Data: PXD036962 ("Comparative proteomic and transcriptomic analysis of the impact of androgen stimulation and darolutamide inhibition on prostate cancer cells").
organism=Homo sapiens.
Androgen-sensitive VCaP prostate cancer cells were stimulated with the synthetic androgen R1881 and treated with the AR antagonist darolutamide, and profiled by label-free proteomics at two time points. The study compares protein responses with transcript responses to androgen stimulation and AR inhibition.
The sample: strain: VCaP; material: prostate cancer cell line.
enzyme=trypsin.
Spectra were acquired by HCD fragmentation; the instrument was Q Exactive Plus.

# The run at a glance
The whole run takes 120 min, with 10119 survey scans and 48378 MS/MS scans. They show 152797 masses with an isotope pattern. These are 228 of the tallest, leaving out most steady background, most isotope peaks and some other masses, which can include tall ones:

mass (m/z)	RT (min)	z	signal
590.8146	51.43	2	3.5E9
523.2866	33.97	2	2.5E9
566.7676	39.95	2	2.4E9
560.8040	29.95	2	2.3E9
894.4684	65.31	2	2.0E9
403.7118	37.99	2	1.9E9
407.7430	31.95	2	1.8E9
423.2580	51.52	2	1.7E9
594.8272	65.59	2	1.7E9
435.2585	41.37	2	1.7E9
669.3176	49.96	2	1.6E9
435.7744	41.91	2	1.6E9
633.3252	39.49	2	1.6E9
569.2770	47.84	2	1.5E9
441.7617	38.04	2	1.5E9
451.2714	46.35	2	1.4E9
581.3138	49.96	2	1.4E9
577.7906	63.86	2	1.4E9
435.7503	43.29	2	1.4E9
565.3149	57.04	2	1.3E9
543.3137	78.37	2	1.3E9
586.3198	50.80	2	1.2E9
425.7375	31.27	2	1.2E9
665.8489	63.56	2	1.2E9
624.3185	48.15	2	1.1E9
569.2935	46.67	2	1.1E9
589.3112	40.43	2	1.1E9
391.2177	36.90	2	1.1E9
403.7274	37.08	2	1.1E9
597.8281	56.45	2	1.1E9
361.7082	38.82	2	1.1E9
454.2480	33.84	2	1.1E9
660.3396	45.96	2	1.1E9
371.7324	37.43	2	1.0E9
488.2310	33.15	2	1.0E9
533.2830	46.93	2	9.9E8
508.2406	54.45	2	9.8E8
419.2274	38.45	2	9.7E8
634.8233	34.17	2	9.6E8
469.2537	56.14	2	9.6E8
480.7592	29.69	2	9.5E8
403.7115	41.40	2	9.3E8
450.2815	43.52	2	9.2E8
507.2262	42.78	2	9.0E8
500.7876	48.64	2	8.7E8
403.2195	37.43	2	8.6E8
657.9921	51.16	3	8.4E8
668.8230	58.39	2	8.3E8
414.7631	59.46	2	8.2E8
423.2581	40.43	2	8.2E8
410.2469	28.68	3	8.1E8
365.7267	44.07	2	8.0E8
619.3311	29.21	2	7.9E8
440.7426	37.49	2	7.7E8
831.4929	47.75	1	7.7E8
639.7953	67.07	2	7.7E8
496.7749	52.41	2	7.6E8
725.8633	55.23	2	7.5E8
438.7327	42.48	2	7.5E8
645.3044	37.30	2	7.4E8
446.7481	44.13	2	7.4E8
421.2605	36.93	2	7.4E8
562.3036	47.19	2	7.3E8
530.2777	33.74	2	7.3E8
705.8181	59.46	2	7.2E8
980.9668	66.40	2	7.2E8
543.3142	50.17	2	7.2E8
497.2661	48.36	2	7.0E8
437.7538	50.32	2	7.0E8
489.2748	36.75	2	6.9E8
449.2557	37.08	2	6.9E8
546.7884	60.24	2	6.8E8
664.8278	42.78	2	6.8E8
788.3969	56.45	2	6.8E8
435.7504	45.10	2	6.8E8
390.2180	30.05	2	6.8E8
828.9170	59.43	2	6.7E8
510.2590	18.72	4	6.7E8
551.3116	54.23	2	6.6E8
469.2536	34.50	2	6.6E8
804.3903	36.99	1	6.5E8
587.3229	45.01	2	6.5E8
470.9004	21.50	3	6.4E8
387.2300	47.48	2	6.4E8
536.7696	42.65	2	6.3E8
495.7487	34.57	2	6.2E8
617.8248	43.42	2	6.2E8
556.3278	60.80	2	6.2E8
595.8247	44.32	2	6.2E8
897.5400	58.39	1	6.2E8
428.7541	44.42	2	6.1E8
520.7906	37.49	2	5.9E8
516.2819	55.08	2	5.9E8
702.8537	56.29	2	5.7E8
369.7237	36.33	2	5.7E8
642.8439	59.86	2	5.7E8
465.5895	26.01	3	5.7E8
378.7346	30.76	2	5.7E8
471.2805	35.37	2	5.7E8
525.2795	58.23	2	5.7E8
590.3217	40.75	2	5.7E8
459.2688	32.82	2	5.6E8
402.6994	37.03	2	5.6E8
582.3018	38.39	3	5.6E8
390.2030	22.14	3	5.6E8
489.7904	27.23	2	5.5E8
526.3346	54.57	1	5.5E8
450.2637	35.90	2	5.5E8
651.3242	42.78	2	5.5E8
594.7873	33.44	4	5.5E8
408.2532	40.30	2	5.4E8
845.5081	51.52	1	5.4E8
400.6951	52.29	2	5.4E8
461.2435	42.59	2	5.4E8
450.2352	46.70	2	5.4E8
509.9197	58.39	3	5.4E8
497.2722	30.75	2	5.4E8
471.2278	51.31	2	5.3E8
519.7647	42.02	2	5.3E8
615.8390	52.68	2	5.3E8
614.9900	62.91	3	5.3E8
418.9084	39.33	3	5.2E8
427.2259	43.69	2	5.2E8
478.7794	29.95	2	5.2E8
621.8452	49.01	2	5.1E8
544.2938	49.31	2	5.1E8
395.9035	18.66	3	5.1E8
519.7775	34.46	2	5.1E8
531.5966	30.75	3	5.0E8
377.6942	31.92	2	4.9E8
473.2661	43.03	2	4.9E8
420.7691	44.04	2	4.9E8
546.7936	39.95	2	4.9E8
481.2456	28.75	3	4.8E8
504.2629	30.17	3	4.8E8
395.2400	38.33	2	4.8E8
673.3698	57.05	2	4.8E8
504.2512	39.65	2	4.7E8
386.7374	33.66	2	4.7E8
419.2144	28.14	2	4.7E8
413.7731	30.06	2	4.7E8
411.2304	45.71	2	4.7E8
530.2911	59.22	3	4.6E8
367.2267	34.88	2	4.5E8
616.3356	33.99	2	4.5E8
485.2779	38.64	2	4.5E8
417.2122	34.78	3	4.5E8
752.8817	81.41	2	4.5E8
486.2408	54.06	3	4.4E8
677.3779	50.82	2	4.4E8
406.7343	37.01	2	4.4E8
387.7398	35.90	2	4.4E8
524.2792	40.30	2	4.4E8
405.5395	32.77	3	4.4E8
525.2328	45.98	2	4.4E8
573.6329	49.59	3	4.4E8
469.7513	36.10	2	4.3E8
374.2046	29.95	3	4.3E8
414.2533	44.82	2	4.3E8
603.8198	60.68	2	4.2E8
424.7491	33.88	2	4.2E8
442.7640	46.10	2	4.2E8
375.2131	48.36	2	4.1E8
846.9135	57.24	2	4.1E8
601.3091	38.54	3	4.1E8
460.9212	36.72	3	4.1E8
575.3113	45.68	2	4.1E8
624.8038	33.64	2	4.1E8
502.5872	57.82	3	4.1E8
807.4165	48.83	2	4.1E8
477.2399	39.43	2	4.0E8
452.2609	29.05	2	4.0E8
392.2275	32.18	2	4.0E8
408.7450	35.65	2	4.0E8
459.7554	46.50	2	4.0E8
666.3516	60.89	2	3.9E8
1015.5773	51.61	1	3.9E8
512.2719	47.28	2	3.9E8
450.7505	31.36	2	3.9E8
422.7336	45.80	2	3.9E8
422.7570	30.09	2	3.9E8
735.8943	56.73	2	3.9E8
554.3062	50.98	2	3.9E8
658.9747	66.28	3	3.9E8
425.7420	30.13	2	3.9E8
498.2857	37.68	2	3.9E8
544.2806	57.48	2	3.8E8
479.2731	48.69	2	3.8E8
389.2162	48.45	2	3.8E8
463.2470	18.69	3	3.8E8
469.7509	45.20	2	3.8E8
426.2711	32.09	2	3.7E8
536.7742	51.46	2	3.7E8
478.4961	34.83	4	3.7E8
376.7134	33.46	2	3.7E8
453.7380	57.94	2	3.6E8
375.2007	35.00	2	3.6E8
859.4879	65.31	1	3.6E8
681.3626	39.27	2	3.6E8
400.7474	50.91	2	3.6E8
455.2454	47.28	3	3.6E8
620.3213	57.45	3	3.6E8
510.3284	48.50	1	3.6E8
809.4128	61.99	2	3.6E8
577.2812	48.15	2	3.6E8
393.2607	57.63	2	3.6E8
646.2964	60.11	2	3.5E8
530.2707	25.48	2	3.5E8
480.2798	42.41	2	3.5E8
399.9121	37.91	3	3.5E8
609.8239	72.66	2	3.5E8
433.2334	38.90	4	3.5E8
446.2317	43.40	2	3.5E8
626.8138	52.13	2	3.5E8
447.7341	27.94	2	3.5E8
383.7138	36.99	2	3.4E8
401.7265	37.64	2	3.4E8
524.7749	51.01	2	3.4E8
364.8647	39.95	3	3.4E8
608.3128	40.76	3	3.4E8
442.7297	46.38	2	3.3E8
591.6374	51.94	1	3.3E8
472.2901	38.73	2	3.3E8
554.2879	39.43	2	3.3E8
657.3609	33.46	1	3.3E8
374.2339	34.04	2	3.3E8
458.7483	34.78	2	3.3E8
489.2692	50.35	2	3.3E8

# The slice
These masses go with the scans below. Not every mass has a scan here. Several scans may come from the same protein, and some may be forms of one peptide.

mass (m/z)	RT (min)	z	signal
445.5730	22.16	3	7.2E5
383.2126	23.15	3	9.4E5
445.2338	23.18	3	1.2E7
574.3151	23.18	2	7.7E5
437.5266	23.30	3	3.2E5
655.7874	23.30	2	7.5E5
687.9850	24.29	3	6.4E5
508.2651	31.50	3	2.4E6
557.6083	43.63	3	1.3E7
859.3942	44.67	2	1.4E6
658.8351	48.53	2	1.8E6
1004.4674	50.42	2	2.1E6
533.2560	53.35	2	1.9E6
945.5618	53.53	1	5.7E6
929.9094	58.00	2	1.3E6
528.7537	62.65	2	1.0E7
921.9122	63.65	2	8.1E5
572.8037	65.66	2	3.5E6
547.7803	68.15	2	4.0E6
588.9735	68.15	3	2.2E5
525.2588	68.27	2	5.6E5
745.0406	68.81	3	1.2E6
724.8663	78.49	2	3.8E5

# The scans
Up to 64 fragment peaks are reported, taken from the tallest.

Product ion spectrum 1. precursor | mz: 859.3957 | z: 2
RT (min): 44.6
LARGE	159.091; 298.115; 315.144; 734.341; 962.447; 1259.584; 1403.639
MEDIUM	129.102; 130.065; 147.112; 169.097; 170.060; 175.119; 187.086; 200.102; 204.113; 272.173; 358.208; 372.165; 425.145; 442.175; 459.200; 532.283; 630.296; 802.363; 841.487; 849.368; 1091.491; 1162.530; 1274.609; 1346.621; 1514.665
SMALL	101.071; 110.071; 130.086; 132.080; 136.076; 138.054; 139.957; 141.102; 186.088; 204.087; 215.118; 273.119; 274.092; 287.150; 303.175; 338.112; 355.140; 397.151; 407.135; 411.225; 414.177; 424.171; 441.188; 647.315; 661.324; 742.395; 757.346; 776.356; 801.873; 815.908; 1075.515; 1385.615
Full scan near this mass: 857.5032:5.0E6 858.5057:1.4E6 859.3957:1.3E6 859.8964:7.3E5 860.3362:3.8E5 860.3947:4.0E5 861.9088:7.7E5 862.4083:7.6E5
Top candidate: WQGSPAELDSDTQGAR (0.99)
From: Rho GTPase-activating protein 6 (ARHGAP6, O43182)
Fragment annotation:
175.119 y1
303.175 y3
532.283 y5
647.315 y6
734.341 y7
849.368 y8
962.447 y9
1091.491 y10
1162.530 y11
1259.584 y12
630.296 y12(2+)
1346.621 y13
1403.639 y14
315.144 b2
372.165 b3
459.200 b4
1385.615 y14-H2O
1514.665 y15-NH3
757.346 y15-H2O(2+)
298.115 b2-NH3
355.140 b3-NH3
441.188 b4-H2O
442.175 b4-NH3
287.150 a2
141.102 PA-CO internal
169.097 PA internal
186.088 QG internal
273.119 QGS internal
411.225 PAEL internal
101.071 imm Q
159.091 imm W

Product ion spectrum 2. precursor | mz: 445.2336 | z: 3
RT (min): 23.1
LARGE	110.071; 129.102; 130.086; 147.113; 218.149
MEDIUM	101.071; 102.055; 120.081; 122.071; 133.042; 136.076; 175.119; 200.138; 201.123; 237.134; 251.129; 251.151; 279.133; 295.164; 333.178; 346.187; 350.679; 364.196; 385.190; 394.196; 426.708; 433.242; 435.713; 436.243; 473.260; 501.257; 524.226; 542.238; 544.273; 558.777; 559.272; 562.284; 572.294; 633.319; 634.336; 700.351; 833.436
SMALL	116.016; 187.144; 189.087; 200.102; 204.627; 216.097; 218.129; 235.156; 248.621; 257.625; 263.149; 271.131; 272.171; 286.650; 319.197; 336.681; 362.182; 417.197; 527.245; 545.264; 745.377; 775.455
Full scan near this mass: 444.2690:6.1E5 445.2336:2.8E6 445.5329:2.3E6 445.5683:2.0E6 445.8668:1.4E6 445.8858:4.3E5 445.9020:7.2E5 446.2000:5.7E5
Top candidate: ELAEQ[+0.9840]KSVETAK (0.45) / another sequence or form (0.55)
From: AMP deaminase 3 (AMPD3, Q01432), if the peptide is right
Fragment annotation:
147.113 y1
218.149 y2
319.197 y3
634.336 y6
700.351 b6
350.679 b6(2+)
394.196 b7(2+)
558.777 b10(2+)
129.102 y1-H2O
130.086 y1-NH3
200.138 y2-H2O
201.123 y2-NH3
385.190 b7-H2O(2+)
102.055 a1
417.197 SVET internal

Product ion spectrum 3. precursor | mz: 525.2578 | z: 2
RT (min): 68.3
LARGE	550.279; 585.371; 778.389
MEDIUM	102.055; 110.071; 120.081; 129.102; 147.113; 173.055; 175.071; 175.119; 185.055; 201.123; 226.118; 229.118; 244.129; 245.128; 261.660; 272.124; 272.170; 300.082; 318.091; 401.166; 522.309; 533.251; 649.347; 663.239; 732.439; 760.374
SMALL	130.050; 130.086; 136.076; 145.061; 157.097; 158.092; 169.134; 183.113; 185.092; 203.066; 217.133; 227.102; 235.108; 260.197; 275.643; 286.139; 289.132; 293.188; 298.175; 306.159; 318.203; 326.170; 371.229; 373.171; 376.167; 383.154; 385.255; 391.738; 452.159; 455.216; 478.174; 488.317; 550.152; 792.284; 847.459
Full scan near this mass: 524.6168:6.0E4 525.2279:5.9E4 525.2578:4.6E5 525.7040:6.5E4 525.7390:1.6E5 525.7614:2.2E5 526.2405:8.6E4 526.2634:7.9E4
Top candidate: DGVEVPFMR (0.99)
From: Phosphatidylinositol 4-kinase alpha (PI4KA, P42356)
Fragment annotation:
175.119 y1
306.159 y2
550.279 y4
275.643 y4(2+)
649.347 y5
778.389 y6
173.055 b2
272.124 b3
401.166 b4
158.092 y1-NH3
289.132 y2-NH3
533.251 y4-NH3
760.374 y6-H2O
383.154 b4-H2O
145.061 a2
244.129 a3
373.171 a4
129.102 GV-CO internal
157.097 GV internal
201.123 VE-CO internal
217.133 PF-CO internal
229.118 VE internal
245.128 PF internal
286.139 GVE internal
326.170 EVP internal
376.167 PFM internal
102.055 imm E
120.081 imm F
Apparently also in the isolation window: DSDFPSILR (2+, m/z 525.27): b2 203.066, b3 318.091, y4 488.317, y5 585.371, y6 732.439

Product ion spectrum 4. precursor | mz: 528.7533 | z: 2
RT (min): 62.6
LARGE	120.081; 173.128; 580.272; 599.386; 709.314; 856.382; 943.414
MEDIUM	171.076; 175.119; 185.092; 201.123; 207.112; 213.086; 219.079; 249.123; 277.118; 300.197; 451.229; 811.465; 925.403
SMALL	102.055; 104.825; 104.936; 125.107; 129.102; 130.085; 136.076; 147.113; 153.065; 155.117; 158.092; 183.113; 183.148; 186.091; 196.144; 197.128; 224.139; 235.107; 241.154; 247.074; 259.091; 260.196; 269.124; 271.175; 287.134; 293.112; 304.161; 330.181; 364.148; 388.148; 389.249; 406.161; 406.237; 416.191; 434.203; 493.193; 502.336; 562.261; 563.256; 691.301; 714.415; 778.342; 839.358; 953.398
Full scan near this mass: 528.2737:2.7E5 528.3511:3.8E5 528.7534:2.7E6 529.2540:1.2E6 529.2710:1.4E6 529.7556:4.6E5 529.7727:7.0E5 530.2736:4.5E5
Top candidate: ISFEEFER (0.99)
From: General transcription factor 3C polypeptide 3 (GTF3C3, Q9Y5Q9)
Fragment annotation:
175.119 y1
304.161 y2
451.229 y3
580.272 y4
709.314 y5
856.382 y6
943.414 y7
201.123 b2
158.092 y1-NH3
287.134 y2-NH3
434.203 y3-NH3
562.261 y4-H2O
691.301 y5-H2O
839.358 y6-NH3
925.403 y7-H2O
183.113 b2-H2O
330.181 b3-H2O
173.128 a2
207.112 SF-CO internal
235.107 SF internal
249.123 FE-CO internal
259.091 EE internal
277.118 FE internal
364.148 SFE internal
388.148 FEE-H2O internal
406.161 FEE internal
493.193 SFEE internal
102.055 imm E
120.081 imm F
Apparently also in the isolation window: DMPDPLLTR (2+, m/z 529.27): b2 247.074, y3 389.249, y4 502.336, y5 599.386, y6 714.415, y7 811.465

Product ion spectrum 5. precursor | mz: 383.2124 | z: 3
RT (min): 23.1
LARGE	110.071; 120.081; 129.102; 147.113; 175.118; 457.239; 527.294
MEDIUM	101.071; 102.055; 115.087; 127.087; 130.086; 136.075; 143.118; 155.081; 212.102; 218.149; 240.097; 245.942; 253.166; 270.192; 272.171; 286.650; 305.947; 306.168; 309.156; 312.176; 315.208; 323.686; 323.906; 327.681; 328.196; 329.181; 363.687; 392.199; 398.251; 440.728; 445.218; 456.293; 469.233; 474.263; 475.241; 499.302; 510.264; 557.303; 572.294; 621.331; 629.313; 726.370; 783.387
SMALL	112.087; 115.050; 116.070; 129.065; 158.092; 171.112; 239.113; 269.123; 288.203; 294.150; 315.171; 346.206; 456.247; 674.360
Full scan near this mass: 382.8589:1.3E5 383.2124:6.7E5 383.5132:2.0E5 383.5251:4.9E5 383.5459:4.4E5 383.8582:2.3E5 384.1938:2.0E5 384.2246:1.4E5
Top candidate: LRQEFQQAK (0.99)
From: Partitioning defective 3 homolog (PARD3, Q8TEW0)
Fragment annotation:
147.113 y1
218.149 y2
346.206 y3
474.263 y4
621.331 y5
270.192 b2
398.251 b3
527.294 b4
674.360 b5
129.102 y1-H2O
130.086 y1-NH3
328.196 y3-H2O
329.181 y3-NH3
457.239 y4-NH3
253.166 b2-NH3
127.087 b2-NH3(2+)
510.264 b4-NH3
101.071 imm Q
102.055 imm E
112.087 imm R-NH3
120.081 imm F

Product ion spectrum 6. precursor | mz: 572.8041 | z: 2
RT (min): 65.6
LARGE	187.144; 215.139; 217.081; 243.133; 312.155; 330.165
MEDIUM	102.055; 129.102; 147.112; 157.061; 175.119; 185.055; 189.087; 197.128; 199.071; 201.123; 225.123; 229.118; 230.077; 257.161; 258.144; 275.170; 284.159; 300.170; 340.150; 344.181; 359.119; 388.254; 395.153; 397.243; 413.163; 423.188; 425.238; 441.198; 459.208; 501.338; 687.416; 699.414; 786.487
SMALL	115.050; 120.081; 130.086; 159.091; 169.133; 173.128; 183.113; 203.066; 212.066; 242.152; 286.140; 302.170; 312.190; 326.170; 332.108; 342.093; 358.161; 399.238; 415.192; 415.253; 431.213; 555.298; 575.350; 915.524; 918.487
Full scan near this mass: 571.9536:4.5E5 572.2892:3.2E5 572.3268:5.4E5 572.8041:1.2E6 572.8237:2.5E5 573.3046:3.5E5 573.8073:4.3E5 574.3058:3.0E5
Top candidate: NN[+0.9840]EVWLIQK (0.65) / N[+0.9840]NEVWLIQK (0.30)
The doubt is over which residue is modified.
From: Heme-binding protein 2 (HEBP2, Q9Y5Z4)
Fragment annotation (top candidate):
147.112 y1
275.170 y2
388.254 y3
501.338 y4
687.416 y5
786.487 y6
915.524 y7
230.077 b2
359.119 b3
129.102 y1-H2O
130.086 y1-NH3
257.161 y2-H2O
258.144 y2-NH3
212.066 b2-H2O
342.093 b3-NH3
102.055 imm E
159.091 imm W

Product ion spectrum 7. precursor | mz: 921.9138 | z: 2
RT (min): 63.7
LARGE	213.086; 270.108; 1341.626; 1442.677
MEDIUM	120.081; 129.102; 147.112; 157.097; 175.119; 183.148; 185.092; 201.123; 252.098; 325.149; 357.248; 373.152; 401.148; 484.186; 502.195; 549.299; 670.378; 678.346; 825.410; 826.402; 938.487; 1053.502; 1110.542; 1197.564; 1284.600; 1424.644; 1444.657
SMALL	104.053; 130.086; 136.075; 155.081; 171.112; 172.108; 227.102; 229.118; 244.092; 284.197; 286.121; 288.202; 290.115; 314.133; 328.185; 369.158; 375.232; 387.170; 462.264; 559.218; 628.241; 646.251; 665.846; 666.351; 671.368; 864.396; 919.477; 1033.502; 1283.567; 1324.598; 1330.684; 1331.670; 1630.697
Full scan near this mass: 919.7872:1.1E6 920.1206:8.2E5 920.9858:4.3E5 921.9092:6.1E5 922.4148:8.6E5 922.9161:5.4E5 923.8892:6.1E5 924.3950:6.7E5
Top candidate: DPGMTGSSGDIFESSSLR (0.99)
From: Rho GTPase-activating protein 6 (ARHGAP6, O43182)
Fragment annotation:
175.119 y1
288.202 y2
375.232 y3
462.264 y4
549.299 y5
678.346 y6
825.410 y7
938.487 y8
1110.542 y10
1197.564 y11
1284.600 y12
1341.626 y13
1442.677 y14
864.396 y17(2+)
213.086 b2
270.108 b3
401.148 b4
502.195 b5
559.218 b6
646.251 b7
1324.598 y13-NH3
1424.644 y14-H2O
252.098 b3-H2O
484.186 b5-H2O
628.241 b7-H2O
185.092 a2
373.152 a4
155.081 PG internal
201.123 SL internal
229.118 DI internal
286.121 PGM internal
290.115 GMT internal
387.170 PGMT internal
104.053 imm M
120.081 imm F

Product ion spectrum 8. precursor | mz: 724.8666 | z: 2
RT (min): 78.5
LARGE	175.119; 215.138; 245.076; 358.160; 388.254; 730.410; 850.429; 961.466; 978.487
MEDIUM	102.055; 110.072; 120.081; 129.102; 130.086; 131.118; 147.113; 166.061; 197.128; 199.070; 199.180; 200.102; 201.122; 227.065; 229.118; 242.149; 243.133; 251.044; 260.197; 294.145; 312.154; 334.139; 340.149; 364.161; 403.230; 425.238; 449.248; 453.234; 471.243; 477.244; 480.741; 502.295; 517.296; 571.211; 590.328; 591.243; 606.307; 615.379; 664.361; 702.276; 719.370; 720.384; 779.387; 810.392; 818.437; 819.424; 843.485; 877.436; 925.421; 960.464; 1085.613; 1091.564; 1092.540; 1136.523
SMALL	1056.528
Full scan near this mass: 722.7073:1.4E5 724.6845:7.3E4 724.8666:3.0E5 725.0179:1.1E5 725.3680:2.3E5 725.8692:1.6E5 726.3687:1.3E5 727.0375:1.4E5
Top candidate: EDLLQADFEGALK (0.99)
From: Isoform 5 of Rab GTPase-activating protein 1-like (RABGAP1L, Q5R372-5) (or a close relative)
Fragment annotation:
147.113 y1
260.197 y2
388.254 y4
517.296 y5
664.361 y6
779.387 y7
850.429 y8
978.487 y9
1091.564 y10
245.076 b2
358.160 b3
471.243 b4
129.102 y1-H2O
130.086 y1-NH3
961.466 y9-NH3
480.741 y9-H2O(2+)
227.065 b2-H2O
340.149 b3-H2O
453.234 b4-H2O
102.055 a1
200.102 QA internal
201.122 DL-CO internal
229.118 DL internal
242.149 LQ internal
334.139 ADF internal
120.081 imm F

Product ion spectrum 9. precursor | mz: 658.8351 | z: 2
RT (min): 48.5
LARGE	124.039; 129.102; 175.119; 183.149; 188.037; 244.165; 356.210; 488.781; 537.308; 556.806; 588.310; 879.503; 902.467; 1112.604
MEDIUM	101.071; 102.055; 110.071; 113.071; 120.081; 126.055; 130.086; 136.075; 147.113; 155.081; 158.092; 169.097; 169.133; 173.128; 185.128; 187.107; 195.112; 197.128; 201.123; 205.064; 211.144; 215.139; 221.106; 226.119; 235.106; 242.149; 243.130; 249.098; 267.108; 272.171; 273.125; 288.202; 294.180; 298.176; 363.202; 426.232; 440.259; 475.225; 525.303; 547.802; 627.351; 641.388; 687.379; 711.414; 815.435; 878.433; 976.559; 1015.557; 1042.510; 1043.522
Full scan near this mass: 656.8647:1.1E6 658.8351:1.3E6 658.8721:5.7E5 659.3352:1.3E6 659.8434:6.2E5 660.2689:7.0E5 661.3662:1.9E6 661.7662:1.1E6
Top candidate: GM[+15.9949]PLSQVIANDR (0.99)
From: Rho GTPase-activating protein 6 (ARHGAP6, O43182)
Fragment annotation:
175.119 y1
475.225 y4
588.310 y5
687.379 y6
815.435 y7
902.467 y8
1015.557 y9
1112.604 y10
556.806 y10(2+)
205.064 b2
158.092 y1-NH3
547.802 y10-H2O(2+)
298.176 PLS internal
426.232 PLSQ internal
525.303 PLSQV internal
101.071 imm Q

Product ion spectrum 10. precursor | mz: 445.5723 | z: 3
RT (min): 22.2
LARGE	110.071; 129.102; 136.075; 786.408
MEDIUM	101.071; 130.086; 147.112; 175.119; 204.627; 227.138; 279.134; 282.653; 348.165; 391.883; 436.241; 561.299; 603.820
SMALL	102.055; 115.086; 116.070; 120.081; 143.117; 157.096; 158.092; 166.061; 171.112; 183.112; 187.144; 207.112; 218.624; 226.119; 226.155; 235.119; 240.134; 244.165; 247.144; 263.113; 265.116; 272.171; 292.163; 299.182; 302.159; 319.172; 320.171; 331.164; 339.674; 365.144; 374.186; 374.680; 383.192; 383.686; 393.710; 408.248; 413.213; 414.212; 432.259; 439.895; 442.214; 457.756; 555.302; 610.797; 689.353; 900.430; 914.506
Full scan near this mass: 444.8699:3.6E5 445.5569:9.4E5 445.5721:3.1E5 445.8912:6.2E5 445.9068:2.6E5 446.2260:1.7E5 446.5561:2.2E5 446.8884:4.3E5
Top candidate: KYEKPQELSGR (0.99)
From: Lysine-specific demethylase 2B (KDM2B, Q8NHM5)
Fragment annotation:
175.119 y1
319.172 y3
432.259 y4
561.299 y5
689.353 y6
786.408 y7
393.710 y7(2+)
914.506 y8
457.756 y8(2+)
292.163 b2
158.092 y1-NH3
439.895 precursor-NH3(3+)
101.071 imm Q
102.055 imm E
136.075 imm Y

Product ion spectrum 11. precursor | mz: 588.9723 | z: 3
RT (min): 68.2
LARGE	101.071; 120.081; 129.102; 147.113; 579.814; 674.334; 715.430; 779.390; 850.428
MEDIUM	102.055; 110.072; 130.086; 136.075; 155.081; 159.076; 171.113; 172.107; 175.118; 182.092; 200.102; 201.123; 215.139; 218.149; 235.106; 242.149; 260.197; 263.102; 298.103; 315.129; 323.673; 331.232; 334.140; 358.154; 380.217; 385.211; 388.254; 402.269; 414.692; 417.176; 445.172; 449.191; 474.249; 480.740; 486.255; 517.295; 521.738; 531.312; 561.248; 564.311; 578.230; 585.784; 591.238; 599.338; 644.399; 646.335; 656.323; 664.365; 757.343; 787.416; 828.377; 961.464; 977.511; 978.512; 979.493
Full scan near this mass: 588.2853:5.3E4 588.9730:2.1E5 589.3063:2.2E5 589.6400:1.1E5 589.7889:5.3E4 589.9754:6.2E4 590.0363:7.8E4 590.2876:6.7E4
Against scan 8, this peptide measures about 316.18 Da heavier. Recurring here: that scan's y1, y2, y4, y5, y6, y7 and y8. Shifted by that mass: that scan's b2 to 561.248 (b5 here), b3 to 674.334 (b6 here), b4 to 787.416 (b7 here).
Top candidate: TSKEDLLQADFEGALK (0.99)
From: Isoform 5 of Rab GTPase-activating protein 1-like (RABGAP1L, Q5R372-5) (or a close relative)
Fragment annotation:
147.113 y1
260.197 y2
331.232 y3
388.254 y4
517.295 y5
664.365 y6
779.390 y7
850.428 y8
561.248 b5
674.334 b6
787.416 b7
129.102 y1-H2O
130.086 y1-NH3
961.464 y9-NH3
480.740 y9-H2O(2+)
656.323 b6-H2O
646.335 a6
242.149 GAL internal
315.129 QAD internal
334.140 ADF internal
486.255 KEDL internal
101.071 imm Q
102.055 imm E
120.081 imm F

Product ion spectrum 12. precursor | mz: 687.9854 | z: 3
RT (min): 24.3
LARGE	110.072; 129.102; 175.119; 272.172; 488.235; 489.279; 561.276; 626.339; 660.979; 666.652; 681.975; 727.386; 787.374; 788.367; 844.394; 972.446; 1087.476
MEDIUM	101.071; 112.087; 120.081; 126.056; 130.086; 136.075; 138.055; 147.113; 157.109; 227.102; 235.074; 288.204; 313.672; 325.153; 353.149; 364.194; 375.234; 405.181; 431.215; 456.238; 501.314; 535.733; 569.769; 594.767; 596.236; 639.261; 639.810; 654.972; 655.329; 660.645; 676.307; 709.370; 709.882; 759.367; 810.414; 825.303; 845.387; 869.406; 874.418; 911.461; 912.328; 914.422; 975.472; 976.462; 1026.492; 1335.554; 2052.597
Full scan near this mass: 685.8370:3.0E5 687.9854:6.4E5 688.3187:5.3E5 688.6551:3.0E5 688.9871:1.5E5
Top candidate: RPYGSPEGQDTM[+15.9949]THNSLR (0.99)
From: Polypeptide N-acetylgalactosaminyltransferase 11 (GALNT11, Q8NCW6)
Fragment annotation:
175.119 y1
288.204 y2
375.234 y3
489.279 y4
626.339 y5
313.672 y5(2+)
727.386 y6
364.194 y6(2+)
874.418 y7
975.472 y8
488.235 y8(2+)
561.276 b5
787.374 b7
844.394 b8
972.446 b9
1087.476 b10
594.767 b11(2+)
1335.554 b12
157.109 y1-H2O
709.370 y6-H2O
1026.492 y9-CH4SO
456.238 b4-H2O
535.733 b10-NH3(2+)
666.652 precursor-CH4SO(3+)
681.975 precursor-H2O(3+)
227.102 PE internal
101.071 imm Q
110.072 imm H
112.087 imm R-NH3
136.075 imm Y

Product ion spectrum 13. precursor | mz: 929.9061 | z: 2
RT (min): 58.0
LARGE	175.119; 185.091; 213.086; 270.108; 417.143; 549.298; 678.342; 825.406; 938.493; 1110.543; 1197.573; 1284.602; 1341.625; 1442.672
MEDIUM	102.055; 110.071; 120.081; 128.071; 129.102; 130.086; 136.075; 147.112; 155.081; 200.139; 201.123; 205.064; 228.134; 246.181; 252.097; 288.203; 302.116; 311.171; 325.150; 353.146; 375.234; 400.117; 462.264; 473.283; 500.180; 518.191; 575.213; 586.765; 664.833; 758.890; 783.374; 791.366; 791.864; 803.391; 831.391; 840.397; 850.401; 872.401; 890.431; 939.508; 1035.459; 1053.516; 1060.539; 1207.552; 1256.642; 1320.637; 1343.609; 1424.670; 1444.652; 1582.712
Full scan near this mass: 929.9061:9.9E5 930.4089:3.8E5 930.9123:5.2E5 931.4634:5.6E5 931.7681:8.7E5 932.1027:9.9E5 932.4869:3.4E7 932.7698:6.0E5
Against scan 7, the neutral mass is about 15.98 Da heavier. Recurring here: that scan's y6, y7, y8, y10, y11, y12, y13 and y14. Shifted by that mass, divided by the ion's charge: that scan's b4 to 417.143, b5 to 518.191, b6 to 575.213, y17(2+) to 872.401.
Top candidate: DPGM[+15.9949]TGSSGDIFESSSLR (0.99)
From: Rho GTPase-activating protein 6 (ARHGAP6, O43182)
Fragment annotation:
175.119 y1
288.203 y2
375.234 y3
462.264 y4
549.298 y5
678.342 y6
825.406 y7
938.493 y8
1053.516 y9
1110.543 y10
1197.573 y11
1284.602 y12
1341.625 y13
1442.672 y14
872.401 y17(2+)
213.086 b2
270.108 b3
417.143 b4
518.191 b5
575.213 b6
1424.670 y14-H2O
840.397 y17-CH4SO(2+)
252.097 b3-H2O
353.146 b4-CH4SO
500.180 b5-H2O
185.091 a2
155.081 PG internal
201.123 SL internal
205.064 GM[+15.9949] internal
302.116 PGM[+15.9949] internal
102.055 imm E
120.081 imm F

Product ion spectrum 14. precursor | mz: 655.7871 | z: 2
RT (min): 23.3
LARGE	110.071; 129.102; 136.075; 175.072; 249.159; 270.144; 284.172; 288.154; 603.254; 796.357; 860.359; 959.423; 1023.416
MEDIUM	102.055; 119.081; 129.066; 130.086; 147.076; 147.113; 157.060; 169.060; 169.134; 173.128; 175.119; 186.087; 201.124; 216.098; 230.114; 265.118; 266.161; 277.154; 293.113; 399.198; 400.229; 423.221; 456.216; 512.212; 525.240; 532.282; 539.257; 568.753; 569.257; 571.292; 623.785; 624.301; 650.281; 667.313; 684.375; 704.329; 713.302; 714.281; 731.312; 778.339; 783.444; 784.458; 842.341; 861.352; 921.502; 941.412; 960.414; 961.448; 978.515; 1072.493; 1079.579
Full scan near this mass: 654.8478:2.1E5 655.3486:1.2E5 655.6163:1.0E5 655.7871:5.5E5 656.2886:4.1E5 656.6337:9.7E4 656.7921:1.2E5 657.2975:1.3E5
Top candidate: SSLYEQM[+15.9949]GDHK (0.99)
From: General transcription factor 3C polypeptide 3 (GTF3C3, Q9Y5Q9)
Fragment annotation:
147.113 y1
284.172 y2
399.198 y3
456.216 y4
603.254 y5
731.312 y6
860.359 y7
1023.416 y8
512.212 y8(2+)
568.753 y9(2+)
175.072 b2
288.154 b3
129.102 y1-H2O
130.086 y1-NH3
266.161 y2-H2O
539.257 y5-CH4SO
667.313 y6-CH4SO
713.302 y6-H2O
714.281 y6-NH3
796.357 y7-CH4SO
842.341 y7-H2O
959.423 y8-CH4SO
157.060 b2-H2O
270.144 b3-H2O
147.076 a2
623.785 precursor-CH4SO(2+)
173.128 SL-CO internal
201.124 SL internal
249.159 LY-CO internal
265.118 YE-CO internal
277.154 LY internal
293.113 YE internal
102.055 imm E
110.071 imm H
136.075 imm Y
569.257 y9(2+) iso1
Apparently also in the isolation window: TQTGHVLGNPQR (2+, m/z 654.35): y1 175.119, b2 230.114, y3 400.229, b5 525.240, y5 571.292, y6 684.375, y7 783.444

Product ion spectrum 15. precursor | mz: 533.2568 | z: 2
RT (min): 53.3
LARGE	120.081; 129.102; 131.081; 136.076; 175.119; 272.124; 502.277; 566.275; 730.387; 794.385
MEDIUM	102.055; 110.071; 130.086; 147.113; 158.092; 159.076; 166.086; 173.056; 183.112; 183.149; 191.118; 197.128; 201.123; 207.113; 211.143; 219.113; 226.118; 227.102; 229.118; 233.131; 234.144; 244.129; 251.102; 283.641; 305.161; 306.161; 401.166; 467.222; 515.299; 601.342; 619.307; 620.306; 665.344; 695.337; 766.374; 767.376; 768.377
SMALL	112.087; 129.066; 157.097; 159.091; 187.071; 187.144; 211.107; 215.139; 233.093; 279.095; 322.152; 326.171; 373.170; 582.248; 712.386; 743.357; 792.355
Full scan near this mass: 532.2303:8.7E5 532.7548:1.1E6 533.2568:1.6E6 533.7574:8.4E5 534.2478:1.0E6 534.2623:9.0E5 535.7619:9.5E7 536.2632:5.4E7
Compared with scan 3, the neutral mass is about 16.00 Da heavier. Recurring here: scan 3's b2, b3, b4 and y1. Moved by the same mass, divided by the ion's charge: that scan's y2 to 322.152, y4 to 566.275, y4(2+) to 283.641, y5 to 665.344, y6 to 794.385.
Top candidate: DGVEVPFM[+15.9949]R (0.99)
From: Phosphatidylinositol 4-kinase alpha (PI4KA, P42356)
Fragment annotation:
175.119 y1
322.152 y2
566.275 y4
283.641 y4(2+)
665.344 y5
794.385 y6
173.056 b2
272.124 b3
401.166 b4
158.092 y1-NH3
502.277 y4-CH4SO
601.342 y5-CH4SO
730.387 y6-CH4SO
244.129 a3
373.170 a4
326.171 EVP internal
102.055 imm E
112.087 imm R-NH3
120.081 imm F

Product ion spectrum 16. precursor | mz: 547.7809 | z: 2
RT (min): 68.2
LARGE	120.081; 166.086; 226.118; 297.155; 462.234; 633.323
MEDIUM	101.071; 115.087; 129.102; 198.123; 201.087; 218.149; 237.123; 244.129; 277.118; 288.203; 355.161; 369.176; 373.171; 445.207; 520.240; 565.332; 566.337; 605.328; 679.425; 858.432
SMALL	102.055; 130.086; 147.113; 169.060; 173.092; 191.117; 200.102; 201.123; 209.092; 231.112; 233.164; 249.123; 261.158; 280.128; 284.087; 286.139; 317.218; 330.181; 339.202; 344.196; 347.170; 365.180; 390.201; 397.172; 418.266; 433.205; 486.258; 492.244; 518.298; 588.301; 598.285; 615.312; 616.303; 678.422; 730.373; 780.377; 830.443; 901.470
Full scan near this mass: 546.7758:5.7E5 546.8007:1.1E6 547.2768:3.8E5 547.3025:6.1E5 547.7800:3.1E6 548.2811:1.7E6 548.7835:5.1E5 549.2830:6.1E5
Top candidate: DKEFIPQAF (0.99)
From: Rho GTPase-activating protein 6 (ARHGAP6, O43182)
Fragment annotation:
166.086 y1
237.123 y2
365.180 y3
462.234 y4
244.129 b2
373.171 b3
520.240 b4
633.323 b5
730.373 b6
858.432 b7
347.170 y3-H2O
445.207 y4-NH3
226.118 b2-H2O
355.161 b3-H2O
615.312 b5-H2O
492.244 a4
605.328 a5
830.443 a7
200.102 QA internal
233.164 FI-CO internal
249.123 EF-CO internal
261.158 FI internal
277.118 EF internal
297.155 PQA internal
339.202 IPQ internal
390.201 EFI internal
518.298 KEFI internal
101.071 imm Q
102.055 imm E
120.081 imm F

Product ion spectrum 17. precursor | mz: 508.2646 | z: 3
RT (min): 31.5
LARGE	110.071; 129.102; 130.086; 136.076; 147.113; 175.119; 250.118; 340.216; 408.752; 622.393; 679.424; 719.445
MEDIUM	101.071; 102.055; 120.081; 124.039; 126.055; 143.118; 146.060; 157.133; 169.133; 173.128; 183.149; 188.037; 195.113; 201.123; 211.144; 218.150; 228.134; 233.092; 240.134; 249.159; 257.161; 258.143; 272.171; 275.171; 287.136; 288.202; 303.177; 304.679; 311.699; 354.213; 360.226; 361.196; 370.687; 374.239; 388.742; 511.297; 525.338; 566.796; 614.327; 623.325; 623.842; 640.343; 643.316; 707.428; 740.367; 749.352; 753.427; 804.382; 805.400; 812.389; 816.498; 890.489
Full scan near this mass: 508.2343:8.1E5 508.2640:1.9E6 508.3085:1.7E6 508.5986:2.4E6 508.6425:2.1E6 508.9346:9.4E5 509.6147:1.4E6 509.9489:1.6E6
Top candidate: NYLNQHIEHVQK (0.98)
From: DNA excision repair protein ERCC-5 (ERCC5, P28715)
Fragment annotation:
147.113 y1
275.171 y2
374.239 y3
511.297 y4
640.343 y5
753.427 y6
890.489 y7
566.796 y9(2+)
129.102 y1-H2O
130.086 y1-NH3
257.161 y2-H2O
258.143 y2-NH3
614.327 y10-H2O(2+)
250.118 a2
101.071 imm Q
102.055 imm E
110.071 imm H
136.076 imm Y

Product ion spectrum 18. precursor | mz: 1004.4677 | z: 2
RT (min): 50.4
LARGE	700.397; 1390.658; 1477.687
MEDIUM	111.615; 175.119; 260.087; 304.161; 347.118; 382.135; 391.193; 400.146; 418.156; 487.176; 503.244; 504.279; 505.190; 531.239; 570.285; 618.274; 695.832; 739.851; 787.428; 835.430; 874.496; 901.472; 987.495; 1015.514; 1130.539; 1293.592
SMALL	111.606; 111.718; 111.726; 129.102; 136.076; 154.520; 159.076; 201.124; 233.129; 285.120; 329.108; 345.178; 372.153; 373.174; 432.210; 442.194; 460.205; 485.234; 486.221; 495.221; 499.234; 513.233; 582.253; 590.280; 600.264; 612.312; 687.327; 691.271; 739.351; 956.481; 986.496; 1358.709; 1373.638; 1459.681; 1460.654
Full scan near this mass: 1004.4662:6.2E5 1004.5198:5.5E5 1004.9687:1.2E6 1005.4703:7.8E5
Top candidate: ASSGDISPYDNNSPVLSER (0.99)
From: Rho GTPase-activating protein 6 (ARHGAP6, O43182)
Fragment annotation:
175.119 y1
304.161 y2
391.193 y3
504.279 y4
700.397 y6
787.428 y7
901.472 y8
1015.514 y9
1130.539 y10
1390.658 y12
695.832 y12(2+)
1477.687 y13
739.351 y13(2+)
159.076 b2
418.156 b5
531.239 b6
618.274 b7
1373.638 y12-NH3
1459.681 y13-H2O
1460.654 y13-NH3
285.120 b4-H2O
400.146 b5-H2O
513.233 b6-H2O
600.264 b7-H2O
503.244 a6
590.280 a7
201.124 IS internal
260.087 SGD internal
347.118 SSGD internal
373.174 SGDI internal
691.271 PYDNNS internal
136.076 imm Y
739.851 y13(2+) iso1

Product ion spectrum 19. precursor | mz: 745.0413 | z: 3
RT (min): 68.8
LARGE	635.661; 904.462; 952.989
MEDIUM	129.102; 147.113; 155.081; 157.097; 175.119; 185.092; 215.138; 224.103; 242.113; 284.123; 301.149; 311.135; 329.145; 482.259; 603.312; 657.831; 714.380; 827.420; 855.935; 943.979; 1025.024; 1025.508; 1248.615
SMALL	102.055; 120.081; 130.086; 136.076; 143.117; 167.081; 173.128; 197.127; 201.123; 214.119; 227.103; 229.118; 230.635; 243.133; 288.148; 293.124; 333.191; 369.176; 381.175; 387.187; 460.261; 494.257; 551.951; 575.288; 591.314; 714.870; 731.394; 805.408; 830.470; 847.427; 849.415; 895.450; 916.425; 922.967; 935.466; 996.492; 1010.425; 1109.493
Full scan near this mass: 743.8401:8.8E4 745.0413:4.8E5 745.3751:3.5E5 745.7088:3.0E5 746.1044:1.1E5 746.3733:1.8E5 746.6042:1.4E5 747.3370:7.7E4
Top candidate: SPGSPPGPELPIETALDDRER (0.99)
From: Partitioning defective 3 homolog (PARD3, Q8TEW0)
Fragment annotation:
175.119 y1
460.261 y3
230.635 y3(2+)
575.288 y4
288.148 y4(2+)
657.831 y11(2+)
714.380 y12(2+)
827.420 y14(2+)
855.935 y15(2+)
904.462 y16(2+)
952.989 y17(2+)
996.492 y18(2+)
1025.024 y19(2+)
185.092 b2
242.113 b3
329.145 b4
847.427 y15-NH3(2+)
895.450 y16-H2O(2+)
943.979 y17-H2O(2+)
167.081 b2-H2O
224.103 b3-H2O
311.135 b4-H2O
157.097 a2
214.119 a3
301.149 a4
155.081 PG internal
201.123 LD-CO internal
215.138 EL-CO internal
227.103 PE internal
229.118 LD internal
243.133 EL internal
284.123 GPE internal
381.175 PGPE internal
494.257 PGPEL internal
591.314 PPGPEL internal
102.055 imm E

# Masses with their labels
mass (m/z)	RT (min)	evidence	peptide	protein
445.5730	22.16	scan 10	KYEKPQELSGR	KDM2B
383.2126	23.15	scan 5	LRQEFQQAK	PARD3
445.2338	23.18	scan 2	ELAEQ[+0.9840]KSVETAK (only a guess)	AMPD3, if the peptide is right
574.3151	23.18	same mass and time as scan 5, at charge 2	LRQEFQQAK	PARD3
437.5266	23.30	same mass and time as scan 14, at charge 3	SSLYEQM[+15.9949]GDHK	GTF3C3
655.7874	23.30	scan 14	SSLYEQM[+15.9949]GDHK	GTF3C3
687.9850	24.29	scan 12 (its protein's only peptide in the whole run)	RPYGSPEGQDTM[+15.9949]THNSLR	GALNT11 (rests on one peptide)
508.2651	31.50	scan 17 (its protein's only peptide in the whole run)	NYLNQHIEHVQK	ERCC5 (rests on one peptide)
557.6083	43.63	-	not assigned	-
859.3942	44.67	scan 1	WQGSPAELDSDTQGAR	ARHGAP6
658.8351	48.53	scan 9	GM[+15.9949]PLSQVIANDR	ARHGAP6
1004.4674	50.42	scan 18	ASSGDISPYDNNSPVLSER	ARHGAP6
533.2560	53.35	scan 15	DGVEVPFM[+15.9949]R	PI4KA
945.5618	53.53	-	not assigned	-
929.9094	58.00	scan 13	DPGM[+15.9949]TGSSGDIFESSSLR	ARHGAP6
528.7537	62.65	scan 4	ISFEEFER	GTF3C3
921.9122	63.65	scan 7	DPGMTGSSGDIFESSSLR	ARHGAP6
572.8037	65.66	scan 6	NN[+0.9840]EVWLIQK (site uncertain)	HEBP2
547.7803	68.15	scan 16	DKEFIPQAF	ARHGAP6
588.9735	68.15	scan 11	TSKEDLLQADFEGALK	RABGAP1L (or a close relative)
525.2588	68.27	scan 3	DGVEVPFMR	PI4KA
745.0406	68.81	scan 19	SPGSPPGPELPIETALDDRER	PARD3
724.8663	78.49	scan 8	EDLLQADFEGALK	RABGAP1L (or a close relative)

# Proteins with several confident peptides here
- Scans 1, 7, 9, 13, 16 and 18: 5 peptides of Rho GTPase-activating protein 6 (ARHGAP6, O43182). These scans cover residues 272-292, 661-679, 748-765 and 783-798 of its 974 residues.
- Scans 4 and 14: 2 peptides of General transcription factor 3C polypeptide 3 (GTF3C3, Q9Y5Q9). These scans cover residues 16-23 and 258-268 of its 886 residues.
- Scans 5 and 19: 2 peptides of Partitioning defective 3 homolog (PARD3, Q8TEW0). These scans cover residues 692-712 and 1157-1165 of its 1356 residues.
- Scans 8 and 11: 2 peptides of Isoform 5 of Rab GTPase-activating protein 1-like (RABGAP1L, Q5R372-5). These scans cover residues 65-80 of its 378 residues. Each could also come from a close relative.